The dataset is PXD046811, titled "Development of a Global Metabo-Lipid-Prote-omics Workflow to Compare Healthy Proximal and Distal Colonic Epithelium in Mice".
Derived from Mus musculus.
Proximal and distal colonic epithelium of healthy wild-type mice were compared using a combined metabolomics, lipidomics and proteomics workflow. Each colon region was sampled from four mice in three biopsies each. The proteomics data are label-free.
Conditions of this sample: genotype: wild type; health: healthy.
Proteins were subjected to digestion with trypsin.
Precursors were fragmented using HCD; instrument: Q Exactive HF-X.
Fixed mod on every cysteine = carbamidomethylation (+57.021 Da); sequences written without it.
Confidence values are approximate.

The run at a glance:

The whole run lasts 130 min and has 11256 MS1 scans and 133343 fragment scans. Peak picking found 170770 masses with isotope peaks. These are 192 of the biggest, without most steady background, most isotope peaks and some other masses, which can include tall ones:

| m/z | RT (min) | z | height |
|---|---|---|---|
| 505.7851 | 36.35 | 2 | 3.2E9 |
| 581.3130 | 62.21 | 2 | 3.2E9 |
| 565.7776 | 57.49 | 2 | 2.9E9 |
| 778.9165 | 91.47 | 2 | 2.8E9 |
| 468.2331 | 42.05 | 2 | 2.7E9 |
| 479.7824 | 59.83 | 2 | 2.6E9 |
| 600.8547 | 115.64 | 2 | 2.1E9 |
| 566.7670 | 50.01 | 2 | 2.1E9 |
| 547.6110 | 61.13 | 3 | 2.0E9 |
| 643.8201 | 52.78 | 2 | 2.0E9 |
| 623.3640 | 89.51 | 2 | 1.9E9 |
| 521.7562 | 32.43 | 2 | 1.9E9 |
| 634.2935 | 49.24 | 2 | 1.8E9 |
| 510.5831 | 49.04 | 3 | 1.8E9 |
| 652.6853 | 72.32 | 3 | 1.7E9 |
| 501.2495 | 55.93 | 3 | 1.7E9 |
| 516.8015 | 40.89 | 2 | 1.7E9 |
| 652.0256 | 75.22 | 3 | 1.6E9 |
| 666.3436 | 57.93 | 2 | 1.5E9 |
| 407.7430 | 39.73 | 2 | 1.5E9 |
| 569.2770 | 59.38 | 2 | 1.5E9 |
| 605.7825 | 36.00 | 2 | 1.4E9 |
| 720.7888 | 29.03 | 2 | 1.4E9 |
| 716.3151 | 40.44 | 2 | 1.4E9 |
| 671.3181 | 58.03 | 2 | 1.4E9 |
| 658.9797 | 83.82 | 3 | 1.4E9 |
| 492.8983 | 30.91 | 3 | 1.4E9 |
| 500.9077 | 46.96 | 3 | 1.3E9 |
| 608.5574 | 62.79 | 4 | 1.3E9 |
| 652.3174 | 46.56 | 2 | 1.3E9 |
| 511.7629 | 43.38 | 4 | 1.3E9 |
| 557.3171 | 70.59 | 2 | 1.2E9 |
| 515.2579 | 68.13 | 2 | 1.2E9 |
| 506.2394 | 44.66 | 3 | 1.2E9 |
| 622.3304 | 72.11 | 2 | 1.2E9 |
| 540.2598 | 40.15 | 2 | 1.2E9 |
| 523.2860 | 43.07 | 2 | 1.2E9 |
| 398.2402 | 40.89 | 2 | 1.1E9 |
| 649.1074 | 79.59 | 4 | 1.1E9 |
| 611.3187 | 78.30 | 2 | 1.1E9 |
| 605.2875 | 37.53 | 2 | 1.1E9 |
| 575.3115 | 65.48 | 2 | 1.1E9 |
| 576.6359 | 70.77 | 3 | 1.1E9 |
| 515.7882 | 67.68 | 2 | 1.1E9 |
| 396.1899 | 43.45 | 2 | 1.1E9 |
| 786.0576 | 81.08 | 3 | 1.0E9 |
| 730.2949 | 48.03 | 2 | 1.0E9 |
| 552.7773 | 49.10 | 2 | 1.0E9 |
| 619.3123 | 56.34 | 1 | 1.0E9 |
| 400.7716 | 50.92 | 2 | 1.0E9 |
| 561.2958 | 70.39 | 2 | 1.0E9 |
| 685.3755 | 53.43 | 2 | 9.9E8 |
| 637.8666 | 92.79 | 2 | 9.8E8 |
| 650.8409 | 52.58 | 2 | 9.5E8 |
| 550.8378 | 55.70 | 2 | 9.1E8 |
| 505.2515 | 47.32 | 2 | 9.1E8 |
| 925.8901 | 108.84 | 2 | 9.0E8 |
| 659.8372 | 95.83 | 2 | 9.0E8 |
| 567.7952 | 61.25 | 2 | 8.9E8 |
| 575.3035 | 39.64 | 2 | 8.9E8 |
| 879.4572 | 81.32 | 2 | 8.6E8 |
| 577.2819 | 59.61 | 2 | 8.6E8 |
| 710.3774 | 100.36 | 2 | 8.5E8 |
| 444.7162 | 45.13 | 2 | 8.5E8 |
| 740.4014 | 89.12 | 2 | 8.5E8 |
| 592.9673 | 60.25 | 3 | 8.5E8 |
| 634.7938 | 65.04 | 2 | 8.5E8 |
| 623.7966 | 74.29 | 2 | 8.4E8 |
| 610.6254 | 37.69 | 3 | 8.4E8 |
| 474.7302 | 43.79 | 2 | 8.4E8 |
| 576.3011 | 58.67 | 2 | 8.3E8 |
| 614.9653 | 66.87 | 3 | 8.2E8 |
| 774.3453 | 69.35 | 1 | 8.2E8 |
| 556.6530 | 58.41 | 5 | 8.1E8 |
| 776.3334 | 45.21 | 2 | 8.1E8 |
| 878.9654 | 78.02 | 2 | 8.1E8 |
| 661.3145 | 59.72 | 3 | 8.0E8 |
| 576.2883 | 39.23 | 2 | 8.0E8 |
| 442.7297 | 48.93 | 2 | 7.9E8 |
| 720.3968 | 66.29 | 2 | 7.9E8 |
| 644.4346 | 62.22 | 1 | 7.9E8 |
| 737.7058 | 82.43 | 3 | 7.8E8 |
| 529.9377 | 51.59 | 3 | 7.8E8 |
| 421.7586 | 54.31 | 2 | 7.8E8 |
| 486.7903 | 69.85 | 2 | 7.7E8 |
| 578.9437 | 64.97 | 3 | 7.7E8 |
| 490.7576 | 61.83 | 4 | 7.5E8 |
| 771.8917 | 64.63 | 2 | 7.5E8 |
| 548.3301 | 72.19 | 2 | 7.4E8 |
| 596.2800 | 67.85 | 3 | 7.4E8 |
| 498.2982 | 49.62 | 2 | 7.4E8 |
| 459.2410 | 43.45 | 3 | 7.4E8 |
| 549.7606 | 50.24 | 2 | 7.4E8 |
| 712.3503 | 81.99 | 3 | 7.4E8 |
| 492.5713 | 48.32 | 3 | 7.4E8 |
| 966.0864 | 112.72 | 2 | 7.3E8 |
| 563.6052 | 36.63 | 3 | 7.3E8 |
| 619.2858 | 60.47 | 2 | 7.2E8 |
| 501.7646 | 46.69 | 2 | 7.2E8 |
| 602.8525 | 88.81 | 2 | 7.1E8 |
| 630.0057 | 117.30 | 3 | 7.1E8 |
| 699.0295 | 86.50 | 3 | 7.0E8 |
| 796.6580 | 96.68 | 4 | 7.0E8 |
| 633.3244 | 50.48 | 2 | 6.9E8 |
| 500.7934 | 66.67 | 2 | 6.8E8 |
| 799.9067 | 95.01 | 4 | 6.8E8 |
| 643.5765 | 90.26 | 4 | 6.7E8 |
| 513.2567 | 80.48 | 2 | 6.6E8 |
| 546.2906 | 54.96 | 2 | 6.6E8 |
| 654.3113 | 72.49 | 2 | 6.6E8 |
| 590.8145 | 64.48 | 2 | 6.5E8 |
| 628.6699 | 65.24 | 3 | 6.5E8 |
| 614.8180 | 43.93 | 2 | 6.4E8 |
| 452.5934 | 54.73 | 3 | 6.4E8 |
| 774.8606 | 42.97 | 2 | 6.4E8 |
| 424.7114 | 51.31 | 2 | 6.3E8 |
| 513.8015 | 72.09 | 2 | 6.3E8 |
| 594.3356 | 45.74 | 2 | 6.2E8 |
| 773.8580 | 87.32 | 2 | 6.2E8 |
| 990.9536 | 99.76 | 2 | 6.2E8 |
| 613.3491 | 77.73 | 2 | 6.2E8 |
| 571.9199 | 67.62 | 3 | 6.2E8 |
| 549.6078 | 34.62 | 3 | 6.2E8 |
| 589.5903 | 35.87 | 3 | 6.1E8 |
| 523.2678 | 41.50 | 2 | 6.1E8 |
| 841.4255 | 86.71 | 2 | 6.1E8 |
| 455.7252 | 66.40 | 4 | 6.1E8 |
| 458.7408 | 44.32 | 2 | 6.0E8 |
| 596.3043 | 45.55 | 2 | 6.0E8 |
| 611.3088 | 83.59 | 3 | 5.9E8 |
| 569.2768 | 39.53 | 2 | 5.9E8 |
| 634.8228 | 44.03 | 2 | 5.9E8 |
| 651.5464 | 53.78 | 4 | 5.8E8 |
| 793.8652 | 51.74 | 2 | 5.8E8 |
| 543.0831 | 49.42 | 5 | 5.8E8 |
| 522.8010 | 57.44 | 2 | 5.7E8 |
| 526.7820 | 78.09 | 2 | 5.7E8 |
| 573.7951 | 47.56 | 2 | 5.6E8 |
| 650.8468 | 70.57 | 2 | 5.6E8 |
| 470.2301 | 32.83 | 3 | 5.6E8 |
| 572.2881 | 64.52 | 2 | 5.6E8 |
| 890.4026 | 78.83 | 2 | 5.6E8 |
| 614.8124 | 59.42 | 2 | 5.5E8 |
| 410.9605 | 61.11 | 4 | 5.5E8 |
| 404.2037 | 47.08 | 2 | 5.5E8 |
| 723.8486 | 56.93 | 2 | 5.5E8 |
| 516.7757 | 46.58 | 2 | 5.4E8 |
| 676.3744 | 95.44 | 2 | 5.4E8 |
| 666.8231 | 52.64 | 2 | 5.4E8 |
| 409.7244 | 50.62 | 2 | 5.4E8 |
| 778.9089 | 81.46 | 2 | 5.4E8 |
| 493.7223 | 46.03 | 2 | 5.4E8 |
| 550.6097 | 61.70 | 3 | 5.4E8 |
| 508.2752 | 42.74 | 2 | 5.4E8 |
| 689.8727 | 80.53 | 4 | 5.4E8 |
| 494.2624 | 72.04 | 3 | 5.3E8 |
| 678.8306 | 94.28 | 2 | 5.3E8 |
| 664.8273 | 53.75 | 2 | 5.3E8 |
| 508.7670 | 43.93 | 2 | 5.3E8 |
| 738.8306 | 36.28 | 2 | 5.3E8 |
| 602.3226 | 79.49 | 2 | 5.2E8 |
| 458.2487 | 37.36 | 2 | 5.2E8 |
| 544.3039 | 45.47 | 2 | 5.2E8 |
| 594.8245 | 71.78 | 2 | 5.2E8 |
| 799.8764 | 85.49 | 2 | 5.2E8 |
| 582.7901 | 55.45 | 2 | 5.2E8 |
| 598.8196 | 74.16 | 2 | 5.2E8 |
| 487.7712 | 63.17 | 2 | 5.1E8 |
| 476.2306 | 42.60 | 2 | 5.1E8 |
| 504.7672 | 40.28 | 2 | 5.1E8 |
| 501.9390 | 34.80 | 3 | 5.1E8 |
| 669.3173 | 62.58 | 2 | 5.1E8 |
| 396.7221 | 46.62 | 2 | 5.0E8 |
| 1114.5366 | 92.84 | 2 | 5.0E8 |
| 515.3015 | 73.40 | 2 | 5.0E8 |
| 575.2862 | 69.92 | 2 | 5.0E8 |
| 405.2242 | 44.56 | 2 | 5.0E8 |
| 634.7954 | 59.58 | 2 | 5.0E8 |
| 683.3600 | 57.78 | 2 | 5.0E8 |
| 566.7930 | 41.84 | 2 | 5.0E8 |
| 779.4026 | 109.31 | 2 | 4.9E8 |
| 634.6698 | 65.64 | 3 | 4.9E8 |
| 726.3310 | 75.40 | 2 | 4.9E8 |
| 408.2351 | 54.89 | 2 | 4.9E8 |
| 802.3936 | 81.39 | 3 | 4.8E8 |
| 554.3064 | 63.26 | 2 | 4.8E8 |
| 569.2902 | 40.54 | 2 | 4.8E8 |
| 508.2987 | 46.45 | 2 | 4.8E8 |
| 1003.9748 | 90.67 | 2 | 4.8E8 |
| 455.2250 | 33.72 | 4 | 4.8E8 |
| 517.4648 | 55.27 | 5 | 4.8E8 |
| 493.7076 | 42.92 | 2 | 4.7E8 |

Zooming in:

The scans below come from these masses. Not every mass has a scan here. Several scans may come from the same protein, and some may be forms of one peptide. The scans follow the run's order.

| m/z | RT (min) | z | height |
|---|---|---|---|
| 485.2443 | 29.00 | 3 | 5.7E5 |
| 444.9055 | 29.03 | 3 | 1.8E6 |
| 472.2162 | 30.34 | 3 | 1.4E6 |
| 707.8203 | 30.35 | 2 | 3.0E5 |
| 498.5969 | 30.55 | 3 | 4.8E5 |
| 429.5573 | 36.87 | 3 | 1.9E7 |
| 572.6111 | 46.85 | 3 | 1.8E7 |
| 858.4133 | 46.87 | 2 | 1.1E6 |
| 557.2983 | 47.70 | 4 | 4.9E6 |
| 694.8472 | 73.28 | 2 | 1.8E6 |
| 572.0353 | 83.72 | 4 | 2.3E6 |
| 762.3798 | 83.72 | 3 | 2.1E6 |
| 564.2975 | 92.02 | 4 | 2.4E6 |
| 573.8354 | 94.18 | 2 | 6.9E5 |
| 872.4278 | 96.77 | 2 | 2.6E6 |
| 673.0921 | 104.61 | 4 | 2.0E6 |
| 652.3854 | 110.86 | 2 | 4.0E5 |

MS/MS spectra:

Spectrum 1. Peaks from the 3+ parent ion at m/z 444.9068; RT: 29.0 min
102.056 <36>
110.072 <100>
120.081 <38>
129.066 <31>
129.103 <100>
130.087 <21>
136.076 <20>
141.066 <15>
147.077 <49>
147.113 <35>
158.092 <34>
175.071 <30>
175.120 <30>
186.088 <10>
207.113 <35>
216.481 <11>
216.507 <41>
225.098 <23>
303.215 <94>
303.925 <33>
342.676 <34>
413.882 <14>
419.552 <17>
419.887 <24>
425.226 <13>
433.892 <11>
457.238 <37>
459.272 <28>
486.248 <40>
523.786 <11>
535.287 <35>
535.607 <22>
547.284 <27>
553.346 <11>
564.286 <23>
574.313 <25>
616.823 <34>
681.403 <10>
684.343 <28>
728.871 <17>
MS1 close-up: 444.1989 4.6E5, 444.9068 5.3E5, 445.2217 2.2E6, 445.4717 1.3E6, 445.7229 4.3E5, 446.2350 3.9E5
Top hit: NATEHVQGHLVK - near certain
From: Beta-adrenergic receptor kinase 1 (Grk2, Q99MK8)
Identified fragments: 147.113 is y1, 553.346 is y5, 681.403 is y6, 459.272 is y8^2, 523.786 is y9^2, 574.313 is y10^2, 186.088 is b2, 129.103 is y1-H2O, 130.087 is y1-NH3, 158.092 is a2, 102.056 is immonium E, 110.072 is immonium H

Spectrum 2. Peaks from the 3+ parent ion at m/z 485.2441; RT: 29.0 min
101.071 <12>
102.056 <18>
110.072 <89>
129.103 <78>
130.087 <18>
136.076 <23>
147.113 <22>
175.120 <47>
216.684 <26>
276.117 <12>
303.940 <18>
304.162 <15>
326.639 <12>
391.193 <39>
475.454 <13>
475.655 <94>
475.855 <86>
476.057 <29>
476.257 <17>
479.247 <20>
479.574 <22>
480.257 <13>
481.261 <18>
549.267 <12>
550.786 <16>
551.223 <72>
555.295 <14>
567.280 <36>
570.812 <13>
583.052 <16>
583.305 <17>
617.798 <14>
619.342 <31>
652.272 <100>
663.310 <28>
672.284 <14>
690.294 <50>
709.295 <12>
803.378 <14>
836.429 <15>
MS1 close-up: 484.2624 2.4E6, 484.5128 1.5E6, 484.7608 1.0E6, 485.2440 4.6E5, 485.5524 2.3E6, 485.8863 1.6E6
Top hit: KYEKLETEEER - very likely
From: Beta-adrenergic receptor kinase 1 (Grk2, Q99MK8)
Identified fragments: 175.120 is y1, 304.162 is y2, 663.310 is y10^2, 567.280 is b9-NH3^2, 479.247 is parent-H2O^3, 479.574 is parent-NH3^3, 102.056 is immonium E, 136.076 is immonium Y
Further peaks fit a co-eluting peptide: TDKDTEITCSER, charge 3, m/z 485.55; its peaks: 391.193 is y3, 551.223 is y4, 652.272 is y5, 690.294 is b6, 803.378 is b7

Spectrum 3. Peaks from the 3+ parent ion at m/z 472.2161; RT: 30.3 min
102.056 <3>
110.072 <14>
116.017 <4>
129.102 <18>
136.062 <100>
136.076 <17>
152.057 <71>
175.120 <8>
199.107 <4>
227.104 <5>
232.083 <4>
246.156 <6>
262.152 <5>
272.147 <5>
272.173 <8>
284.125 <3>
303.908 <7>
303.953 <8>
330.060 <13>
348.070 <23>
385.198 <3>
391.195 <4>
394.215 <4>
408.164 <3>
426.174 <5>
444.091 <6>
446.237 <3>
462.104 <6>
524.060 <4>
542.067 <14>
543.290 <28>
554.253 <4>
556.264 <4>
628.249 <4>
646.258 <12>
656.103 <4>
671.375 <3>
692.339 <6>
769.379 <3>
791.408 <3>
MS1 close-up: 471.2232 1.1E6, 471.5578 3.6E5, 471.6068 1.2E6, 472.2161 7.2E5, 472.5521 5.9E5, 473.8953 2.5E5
Top hit: HGSGSYGPEPAEAR - very likely
From: BAR/IMD domain-containing adapter protein 2-like 2 (Baiap2l2, Q80Y61)
Identified fragments: 175.120 is y1, 246.156 is y2, 446.237 is y4, 543.290 is y5, 272.147 is y5^2, 769.379 is y7, 385.198 is y7^2, 426.174 is b5, 646.258 is b7, 408.164 is b5-H2O, 628.249 is b7-H2O, 284.125 is internal GPE, 102.056 is immonium E, 110.072 is immonium H, 136.076 is immonium Y

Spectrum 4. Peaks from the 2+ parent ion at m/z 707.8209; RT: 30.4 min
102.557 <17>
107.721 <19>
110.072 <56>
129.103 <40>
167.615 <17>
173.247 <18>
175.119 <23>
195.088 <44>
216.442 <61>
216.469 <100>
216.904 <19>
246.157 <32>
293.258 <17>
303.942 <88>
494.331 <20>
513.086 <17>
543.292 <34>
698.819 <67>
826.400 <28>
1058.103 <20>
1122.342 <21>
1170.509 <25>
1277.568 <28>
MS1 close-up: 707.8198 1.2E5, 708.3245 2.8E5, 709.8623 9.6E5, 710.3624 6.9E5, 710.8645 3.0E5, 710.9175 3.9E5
The same neutral mass as scan 3, in a different charge state and at about the same time. Shared peaks include scan 3's y1, y2 and y5.
Top hit: HGSGSYGPEPAEAR - very likely
From: BAR/IMD domain-containing adapter protein 2-like 2 (Baiap2l2, Q80Y61)
Identified fragments: 175.119 is y1, 246.157 is y2, 543.292 is y5, 826.400 is y8, 1277.568 is y13, 195.088 is b2, 698.819 is parent-H2O^2, 110.072 is immonium H

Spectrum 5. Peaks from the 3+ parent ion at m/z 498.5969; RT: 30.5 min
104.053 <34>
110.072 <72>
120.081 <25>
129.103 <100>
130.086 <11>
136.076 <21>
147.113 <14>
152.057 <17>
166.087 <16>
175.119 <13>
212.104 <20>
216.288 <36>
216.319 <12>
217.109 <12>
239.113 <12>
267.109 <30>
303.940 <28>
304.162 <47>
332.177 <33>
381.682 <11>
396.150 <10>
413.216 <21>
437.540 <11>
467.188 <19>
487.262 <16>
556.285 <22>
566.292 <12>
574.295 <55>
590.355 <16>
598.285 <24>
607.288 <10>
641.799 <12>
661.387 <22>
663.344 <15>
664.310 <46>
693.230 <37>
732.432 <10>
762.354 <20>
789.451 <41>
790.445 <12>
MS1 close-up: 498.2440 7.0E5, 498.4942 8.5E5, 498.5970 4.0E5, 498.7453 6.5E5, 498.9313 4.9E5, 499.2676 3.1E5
Top hit: RSSVGSMGAATDVKK - near certain
From: BAR/IMD domain-containing adapter protein 2-like 2 (Baiap2l2, Q80Y61)
Identified fragments: 147.113 is y1, 590.355 is y5, 661.387 is y6, 732.432 is y7, 789.451 is y8, 166.087 is b3^2, 487.262 is b5, 574.295 is b6, 762.354 is b8, 381.682 is b8^2, 129.103 is y1-H2O, 130.086 is y1-NH3, 413.216 is b4-NH3, 556.285 is b6-H2O, 104.053 is immonium M

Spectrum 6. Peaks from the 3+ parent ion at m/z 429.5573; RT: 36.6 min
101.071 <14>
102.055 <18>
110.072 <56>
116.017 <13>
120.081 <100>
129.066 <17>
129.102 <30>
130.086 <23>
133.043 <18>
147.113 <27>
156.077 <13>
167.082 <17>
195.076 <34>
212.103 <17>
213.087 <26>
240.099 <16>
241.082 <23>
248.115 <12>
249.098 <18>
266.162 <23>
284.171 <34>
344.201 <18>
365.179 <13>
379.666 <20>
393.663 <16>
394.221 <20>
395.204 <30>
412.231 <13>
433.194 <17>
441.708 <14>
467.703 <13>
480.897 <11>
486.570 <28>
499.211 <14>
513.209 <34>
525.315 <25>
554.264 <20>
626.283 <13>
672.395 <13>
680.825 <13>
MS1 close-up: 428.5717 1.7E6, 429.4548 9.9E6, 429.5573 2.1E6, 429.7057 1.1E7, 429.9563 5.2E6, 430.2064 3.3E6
Top hit: EAHKAPVFMEK - toss-up
From: Palladin (Palld, Q9ET54), if the peptide is right
Identified fragments: 147.113 is y1, 554.264 is y4, 129.102 is y1-H2O, 130.086 is y1-NH3, 102.055 is a1, 110.072 is immonium H, 120.081 is immonium F

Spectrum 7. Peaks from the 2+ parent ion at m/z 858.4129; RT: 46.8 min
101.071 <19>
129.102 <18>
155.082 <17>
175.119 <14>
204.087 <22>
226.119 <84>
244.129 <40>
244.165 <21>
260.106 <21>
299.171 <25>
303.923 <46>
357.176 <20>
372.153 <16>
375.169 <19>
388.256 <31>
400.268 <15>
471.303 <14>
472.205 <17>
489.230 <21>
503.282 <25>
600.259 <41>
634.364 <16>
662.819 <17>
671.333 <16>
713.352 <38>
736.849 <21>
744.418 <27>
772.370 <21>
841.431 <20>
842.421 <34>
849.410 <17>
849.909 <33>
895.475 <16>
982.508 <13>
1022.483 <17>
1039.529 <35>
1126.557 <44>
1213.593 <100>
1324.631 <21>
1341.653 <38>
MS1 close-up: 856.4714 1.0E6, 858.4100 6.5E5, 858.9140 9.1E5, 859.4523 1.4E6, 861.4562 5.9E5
Top hit: ATAMQSSGSFNYARPK - near certain
From: Palladin (Palld, Q9ET54)
Identified fragments: 244.165 is y2, 400.268 is y3, 471.303 is y4, 634.364 is y5, 895.475 is y7, 982.508 is y8, 1039.529 is y9, 1126.557 is y10, 1213.593 is y11, 1341.653 is y12, 671.333 is y12^2, 736.849 is y13^2, 772.370 is y14^2, 244.129 is b3, 375.169 is b4, 129.102 is y1-H2O, 1324.631 is y12-NH3, 662.819 is y12-NH3^2, 155.082 is b2-H2O, 226.119 is b3-H2O, 849.410 is parent-H2O^2, 260.106 is internal MQ, 101.071 is immonium Q, 849.909 is parent-H2O^2 M+1

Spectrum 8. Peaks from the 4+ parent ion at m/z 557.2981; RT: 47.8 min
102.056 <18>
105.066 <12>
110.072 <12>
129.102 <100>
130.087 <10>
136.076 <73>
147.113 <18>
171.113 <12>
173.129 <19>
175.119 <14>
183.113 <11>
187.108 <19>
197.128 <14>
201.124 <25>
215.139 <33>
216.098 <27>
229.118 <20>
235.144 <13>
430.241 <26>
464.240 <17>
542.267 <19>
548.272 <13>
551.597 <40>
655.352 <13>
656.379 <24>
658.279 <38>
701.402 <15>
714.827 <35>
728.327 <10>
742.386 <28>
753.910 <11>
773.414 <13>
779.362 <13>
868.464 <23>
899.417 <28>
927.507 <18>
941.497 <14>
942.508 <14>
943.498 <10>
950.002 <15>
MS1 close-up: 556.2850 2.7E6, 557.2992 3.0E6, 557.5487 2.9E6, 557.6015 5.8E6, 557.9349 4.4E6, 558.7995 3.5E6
Top hit: LDVYTQWHQQPQTTKPKK - very likely
From: Palladin (Palld, Q9ET54)
Identified fragments: 147.113 is y1, 753.910 is y12^2, 868.464 is y14^2, 950.002 is y15^2, 229.118 is b2, 129.102 is y1-H2O, 130.087 is y1-NH3, 941.497 is y15-NH3^2, 201.124 is a2, 110.072 is immonium H, 136.076 is immonium Y
Further peaks fit a co-eluting peptide: RQEQLSPEGTLPASR, charge 3, m/z 556.96; its peaks: 175.119 is y1, 430.241 is y4, 542.267 is b4, 655.352 is b5, 742.386 is b6

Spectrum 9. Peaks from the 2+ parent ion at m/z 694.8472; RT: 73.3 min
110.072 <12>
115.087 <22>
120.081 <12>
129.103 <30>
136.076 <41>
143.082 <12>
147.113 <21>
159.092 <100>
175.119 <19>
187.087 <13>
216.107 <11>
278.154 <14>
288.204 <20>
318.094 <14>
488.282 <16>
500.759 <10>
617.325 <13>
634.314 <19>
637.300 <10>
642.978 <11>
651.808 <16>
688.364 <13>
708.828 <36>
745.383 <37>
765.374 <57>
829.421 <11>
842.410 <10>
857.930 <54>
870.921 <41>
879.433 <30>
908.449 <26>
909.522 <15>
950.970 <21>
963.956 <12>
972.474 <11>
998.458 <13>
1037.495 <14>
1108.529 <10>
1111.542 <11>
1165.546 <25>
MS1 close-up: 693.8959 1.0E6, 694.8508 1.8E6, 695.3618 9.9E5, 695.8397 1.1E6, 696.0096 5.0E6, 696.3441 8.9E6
Top hit: SREIFDSYIMK - very likely
From: Beta-adrenergic receptor kinase 1 (Grk2, Q99MK8)
Identified fragments: 147.113 is y1, 278.154 is y2, 998.458 is b8, 1111.542 is b9, 129.103 is y1-H2O, 120.081 is immonium F, 136.076 is immonium Y

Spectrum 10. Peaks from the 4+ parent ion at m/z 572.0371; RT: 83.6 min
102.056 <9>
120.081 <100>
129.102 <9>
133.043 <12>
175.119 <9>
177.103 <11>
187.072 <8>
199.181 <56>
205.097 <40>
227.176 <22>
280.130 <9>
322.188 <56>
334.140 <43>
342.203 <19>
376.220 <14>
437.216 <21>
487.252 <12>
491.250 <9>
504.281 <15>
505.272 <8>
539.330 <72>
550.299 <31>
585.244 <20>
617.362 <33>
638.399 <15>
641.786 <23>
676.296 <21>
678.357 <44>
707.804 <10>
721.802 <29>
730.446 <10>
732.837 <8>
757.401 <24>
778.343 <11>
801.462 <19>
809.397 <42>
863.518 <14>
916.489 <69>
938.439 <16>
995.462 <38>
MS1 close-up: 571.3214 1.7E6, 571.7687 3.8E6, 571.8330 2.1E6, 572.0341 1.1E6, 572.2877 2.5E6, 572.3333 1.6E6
Top hit: VSMHQDNHGYICLLIQGATK - very likely
From: Palladin (Palld, Q9ET54)
Identified fragments: 376.220 is y4, 504.281 is y5, 617.362 is y6, 730.446 is y7, 585.244 is b10^2, 641.786 is b11^2, 721.802 is b12^2, 778.343 is b13^2, 129.102 is y1-H2O, 487.252 is y5-NH3, 133.043 is immonium C(cam)

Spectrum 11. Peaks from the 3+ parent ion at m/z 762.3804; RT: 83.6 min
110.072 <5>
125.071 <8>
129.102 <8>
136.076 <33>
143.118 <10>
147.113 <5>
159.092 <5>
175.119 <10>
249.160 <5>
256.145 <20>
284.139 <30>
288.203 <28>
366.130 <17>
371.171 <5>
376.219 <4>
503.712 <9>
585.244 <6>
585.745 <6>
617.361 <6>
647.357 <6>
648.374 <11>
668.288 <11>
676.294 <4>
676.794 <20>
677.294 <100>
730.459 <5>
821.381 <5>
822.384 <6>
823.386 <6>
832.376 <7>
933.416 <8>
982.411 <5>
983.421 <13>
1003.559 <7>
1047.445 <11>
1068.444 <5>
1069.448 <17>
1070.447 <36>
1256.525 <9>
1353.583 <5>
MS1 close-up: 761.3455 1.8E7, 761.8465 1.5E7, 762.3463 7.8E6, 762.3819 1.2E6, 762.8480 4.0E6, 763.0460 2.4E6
Same neutral mass as scan 10, in a different charge state and at about the same time. The peaks in common include scan 10's b10^2, y4 and y6.
Top hit: VSMHQDNHGYICLLIQGATK - very likely
From: Palladin (Palld, Q9ET54)
Identified fragments: 147.113 is y1, 376.219 is y4, 617.361 is y6, 1003.559 is y9, 503.712 is b9^2, 585.244 is b10^2, 129.102 is y1-H2O, 110.072 is immonium H, 136.076 is immonium Y, 585.745 is b10^2 M+1

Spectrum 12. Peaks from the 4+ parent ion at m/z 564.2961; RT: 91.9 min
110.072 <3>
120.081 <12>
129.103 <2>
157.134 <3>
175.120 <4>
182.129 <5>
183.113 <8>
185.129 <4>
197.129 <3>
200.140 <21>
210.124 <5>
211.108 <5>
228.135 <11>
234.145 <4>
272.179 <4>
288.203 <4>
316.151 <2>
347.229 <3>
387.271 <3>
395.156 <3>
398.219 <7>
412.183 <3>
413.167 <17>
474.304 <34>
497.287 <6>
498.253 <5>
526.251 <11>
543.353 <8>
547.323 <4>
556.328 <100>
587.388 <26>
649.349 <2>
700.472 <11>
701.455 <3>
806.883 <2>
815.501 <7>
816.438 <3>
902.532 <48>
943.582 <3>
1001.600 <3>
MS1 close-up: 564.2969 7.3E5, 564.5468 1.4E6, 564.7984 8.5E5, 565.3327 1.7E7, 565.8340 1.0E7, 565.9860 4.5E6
Top hit: FLHVPDTFEGHFQGVPVISK - very likely
From: Inter-alpha-trypsin inhibitor heavy chain H2 (Itih2, Q61703)
Identified fragments: 234.145 is y2, 347.229 is y3, 543.353 is y5, 272.179 is y5^2, 649.349 is y12^2, 398.219 is b3, 497.287 is b4, 806.883 is b14^2, 129.103 is y1-H2O, 110.072 is immonium H, 120.081 is immonium F

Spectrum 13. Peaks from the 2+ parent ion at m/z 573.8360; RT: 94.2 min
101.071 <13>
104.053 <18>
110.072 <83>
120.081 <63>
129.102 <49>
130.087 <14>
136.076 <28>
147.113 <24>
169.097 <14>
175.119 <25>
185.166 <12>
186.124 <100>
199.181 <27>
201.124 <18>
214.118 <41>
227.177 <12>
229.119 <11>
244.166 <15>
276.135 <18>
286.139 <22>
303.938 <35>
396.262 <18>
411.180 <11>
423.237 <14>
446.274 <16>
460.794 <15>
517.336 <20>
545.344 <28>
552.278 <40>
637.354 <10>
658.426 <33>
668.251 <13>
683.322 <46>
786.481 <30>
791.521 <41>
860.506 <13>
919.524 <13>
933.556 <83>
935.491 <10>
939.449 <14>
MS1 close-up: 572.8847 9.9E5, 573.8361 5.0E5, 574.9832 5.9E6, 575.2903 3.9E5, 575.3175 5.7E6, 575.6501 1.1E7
Top hit: NVFQLVATVR - near certain
From: Probable RNA polymerase II nuclear localization protein SLC7A6OS (Slc7a6os, Q7TPE5)
Identified fragments: 175.119 is y1, 446.274 is y4, 545.344 is y5, 658.426 is y6, 786.481 is y7, 933.556 is y8, 214.118 is b2, 186.124 is a2, 101.071 is immonium Q, 120.081 is immonium F

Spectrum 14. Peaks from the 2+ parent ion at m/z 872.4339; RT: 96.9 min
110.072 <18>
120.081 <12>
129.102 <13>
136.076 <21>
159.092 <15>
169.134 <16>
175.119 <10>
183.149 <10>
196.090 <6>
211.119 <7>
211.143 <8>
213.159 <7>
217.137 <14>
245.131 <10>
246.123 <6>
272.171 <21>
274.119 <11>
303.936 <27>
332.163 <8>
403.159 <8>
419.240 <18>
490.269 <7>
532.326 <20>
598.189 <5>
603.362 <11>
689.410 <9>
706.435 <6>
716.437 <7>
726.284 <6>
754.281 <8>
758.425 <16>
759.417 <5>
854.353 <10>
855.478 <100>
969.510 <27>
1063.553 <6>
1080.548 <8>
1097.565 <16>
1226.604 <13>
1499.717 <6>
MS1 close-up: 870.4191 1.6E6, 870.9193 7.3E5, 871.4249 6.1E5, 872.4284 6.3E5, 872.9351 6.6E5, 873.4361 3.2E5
Top hit: LMSWEQNPPELFPR - near certain
From: BAR/IMD domain-containing adapter protein 2-like 2 (Baiap2l2, Q80Y61)
Identified fragments: 175.119 is y1, 272.171 is y2, 419.240 is y3, 532.326 is y4, 758.425 is y6, 855.478 is y7, 969.510 is y8, 1097.565 is y9, 1226.604 is y10, 1499.717 is y12, 245.131 is b2, 332.163 is b3, 1080.548 is y9-NH3, 217.137 is a2, 246.123 is internal SW-CO, 274.119 is internal SW, 403.159 is internal SWE, 120.081 is immonium F, 159.092 is immonium W

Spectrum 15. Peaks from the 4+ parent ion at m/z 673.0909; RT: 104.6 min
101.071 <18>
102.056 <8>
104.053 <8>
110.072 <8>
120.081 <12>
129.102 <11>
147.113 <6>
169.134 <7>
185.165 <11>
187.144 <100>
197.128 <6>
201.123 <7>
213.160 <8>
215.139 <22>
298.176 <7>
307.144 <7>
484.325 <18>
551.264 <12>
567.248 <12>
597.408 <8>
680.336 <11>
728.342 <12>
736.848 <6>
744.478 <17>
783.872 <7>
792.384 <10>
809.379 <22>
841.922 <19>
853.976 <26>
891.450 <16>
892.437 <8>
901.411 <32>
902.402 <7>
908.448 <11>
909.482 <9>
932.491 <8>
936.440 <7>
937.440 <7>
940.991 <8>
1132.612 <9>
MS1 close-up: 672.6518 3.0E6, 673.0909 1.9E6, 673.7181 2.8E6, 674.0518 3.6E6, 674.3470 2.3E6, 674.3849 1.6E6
Top hit: HLNSDLEVVVQTFHGDLLQHMEK - very likely
From: BAR/IMD domain-containing adapter protein 2-like 2 (Baiap2l2, Q80Y61)
Identified fragments: 147.113 is y1, 792.384 is y13^2, 841.922 is y14^2, 891.450 is y15^2, 940.991 is y16^2, 567.248 is b5, 680.336 is b6, 809.379 is b7, 908.448 is b8, 129.102 is y1-H2O, 783.872 is y13-NH3^2, 101.071 is immonium Q, 102.056 is immonium E, 104.053 is immonium M, 110.072 is immonium H, 120.081 is immonium F

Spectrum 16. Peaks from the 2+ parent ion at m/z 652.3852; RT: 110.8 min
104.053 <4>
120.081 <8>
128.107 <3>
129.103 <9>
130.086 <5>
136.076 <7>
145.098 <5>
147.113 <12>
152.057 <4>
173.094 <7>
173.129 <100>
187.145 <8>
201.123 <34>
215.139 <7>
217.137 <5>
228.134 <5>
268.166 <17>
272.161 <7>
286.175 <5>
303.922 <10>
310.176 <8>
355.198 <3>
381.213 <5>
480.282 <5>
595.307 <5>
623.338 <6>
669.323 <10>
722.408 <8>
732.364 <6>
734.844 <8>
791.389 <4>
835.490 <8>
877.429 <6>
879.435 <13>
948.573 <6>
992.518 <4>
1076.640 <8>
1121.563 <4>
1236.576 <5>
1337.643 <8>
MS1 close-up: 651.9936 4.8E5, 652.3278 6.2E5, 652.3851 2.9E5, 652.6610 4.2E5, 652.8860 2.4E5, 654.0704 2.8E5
Top hit: GAVGALLVFDLTK - near certain
From: Ras-related protein Rab-25 (Rab25, Q9WTL2)
Identified fragments: 147.113 is y1, 623.338 is y5, 722.408 is y6, 835.490 is y7, 948.573 is y8, 1076.640 is y10, 228.134 is b3, 129.103 is y1-H2O, 130.086 is y1-NH3, 120.081 is immonium F

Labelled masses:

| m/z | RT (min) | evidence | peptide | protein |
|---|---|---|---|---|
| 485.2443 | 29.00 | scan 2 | KYEKLETEEER | Grk2 |
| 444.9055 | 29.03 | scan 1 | NATEHVQGHLVK | Grk2 |
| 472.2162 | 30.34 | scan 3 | HGSGSYGPEPAEAR | Baiap2l2 |
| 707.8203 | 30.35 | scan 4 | HGSGSYGPEPAEAR | Baiap2l2 |
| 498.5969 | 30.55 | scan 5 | RSSVGSMGAATDVKK | Baiap2l2 |
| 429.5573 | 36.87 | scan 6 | EAHKAPVFMEK (uncertain) | Palld, if the peptide is right |
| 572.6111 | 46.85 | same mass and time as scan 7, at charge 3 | ATAMQSSGSFNYARPK | Palld |
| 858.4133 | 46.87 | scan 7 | ATAMQSSGSFNYARPK | Palld |
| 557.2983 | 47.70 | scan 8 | LDVYTQWHQQPQTTKPKK | Palld |
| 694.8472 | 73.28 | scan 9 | SREIFDSYIMK | Grk2 |
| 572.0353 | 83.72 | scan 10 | VSMHQDNHGYICLLIQGATK | Palld |
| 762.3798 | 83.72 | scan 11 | VSMHQDNHGYICLLIQGATK | Palld |
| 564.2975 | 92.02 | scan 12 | FLHVPDTFEGHFQGVPVISK | Itih2 |
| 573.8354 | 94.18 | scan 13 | NVFQLVATVR | Slc7a6os |
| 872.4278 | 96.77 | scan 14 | LMSWEQNPPELFPR | Baiap2l2 |
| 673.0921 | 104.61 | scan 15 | HLNSDLEVVVQTFHGDLLQHMEK | Baiap2l2 |
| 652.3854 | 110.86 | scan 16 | GAVGALLVFDLTK | Rab25 |

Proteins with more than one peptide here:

- Scans 1, 2 and 9: 3 peptides of Beta-adrenergic receptor kinase 1 (Grk2, Q99MK8). These scans cover residues 91-101, 105-115 and 127-138 of its 689 residues.
- Scans 3, 4, 5, 14 and 15: 4 peptides of BAR/IMD domain-containing adapter protein 2-like 2 (Baiap2l2, Q80Y61). These scans cover residues 84-106, 270-283 and 470-498 of its 522 residues.
- Scans 7, 8, 10 and 11: 3 peptides of Palladin (Palld, Q9ET54). These scans cover residues 736-751, 1306-1325 and 1348-1365 of its 1408 residues. Scan 6 may belong here too.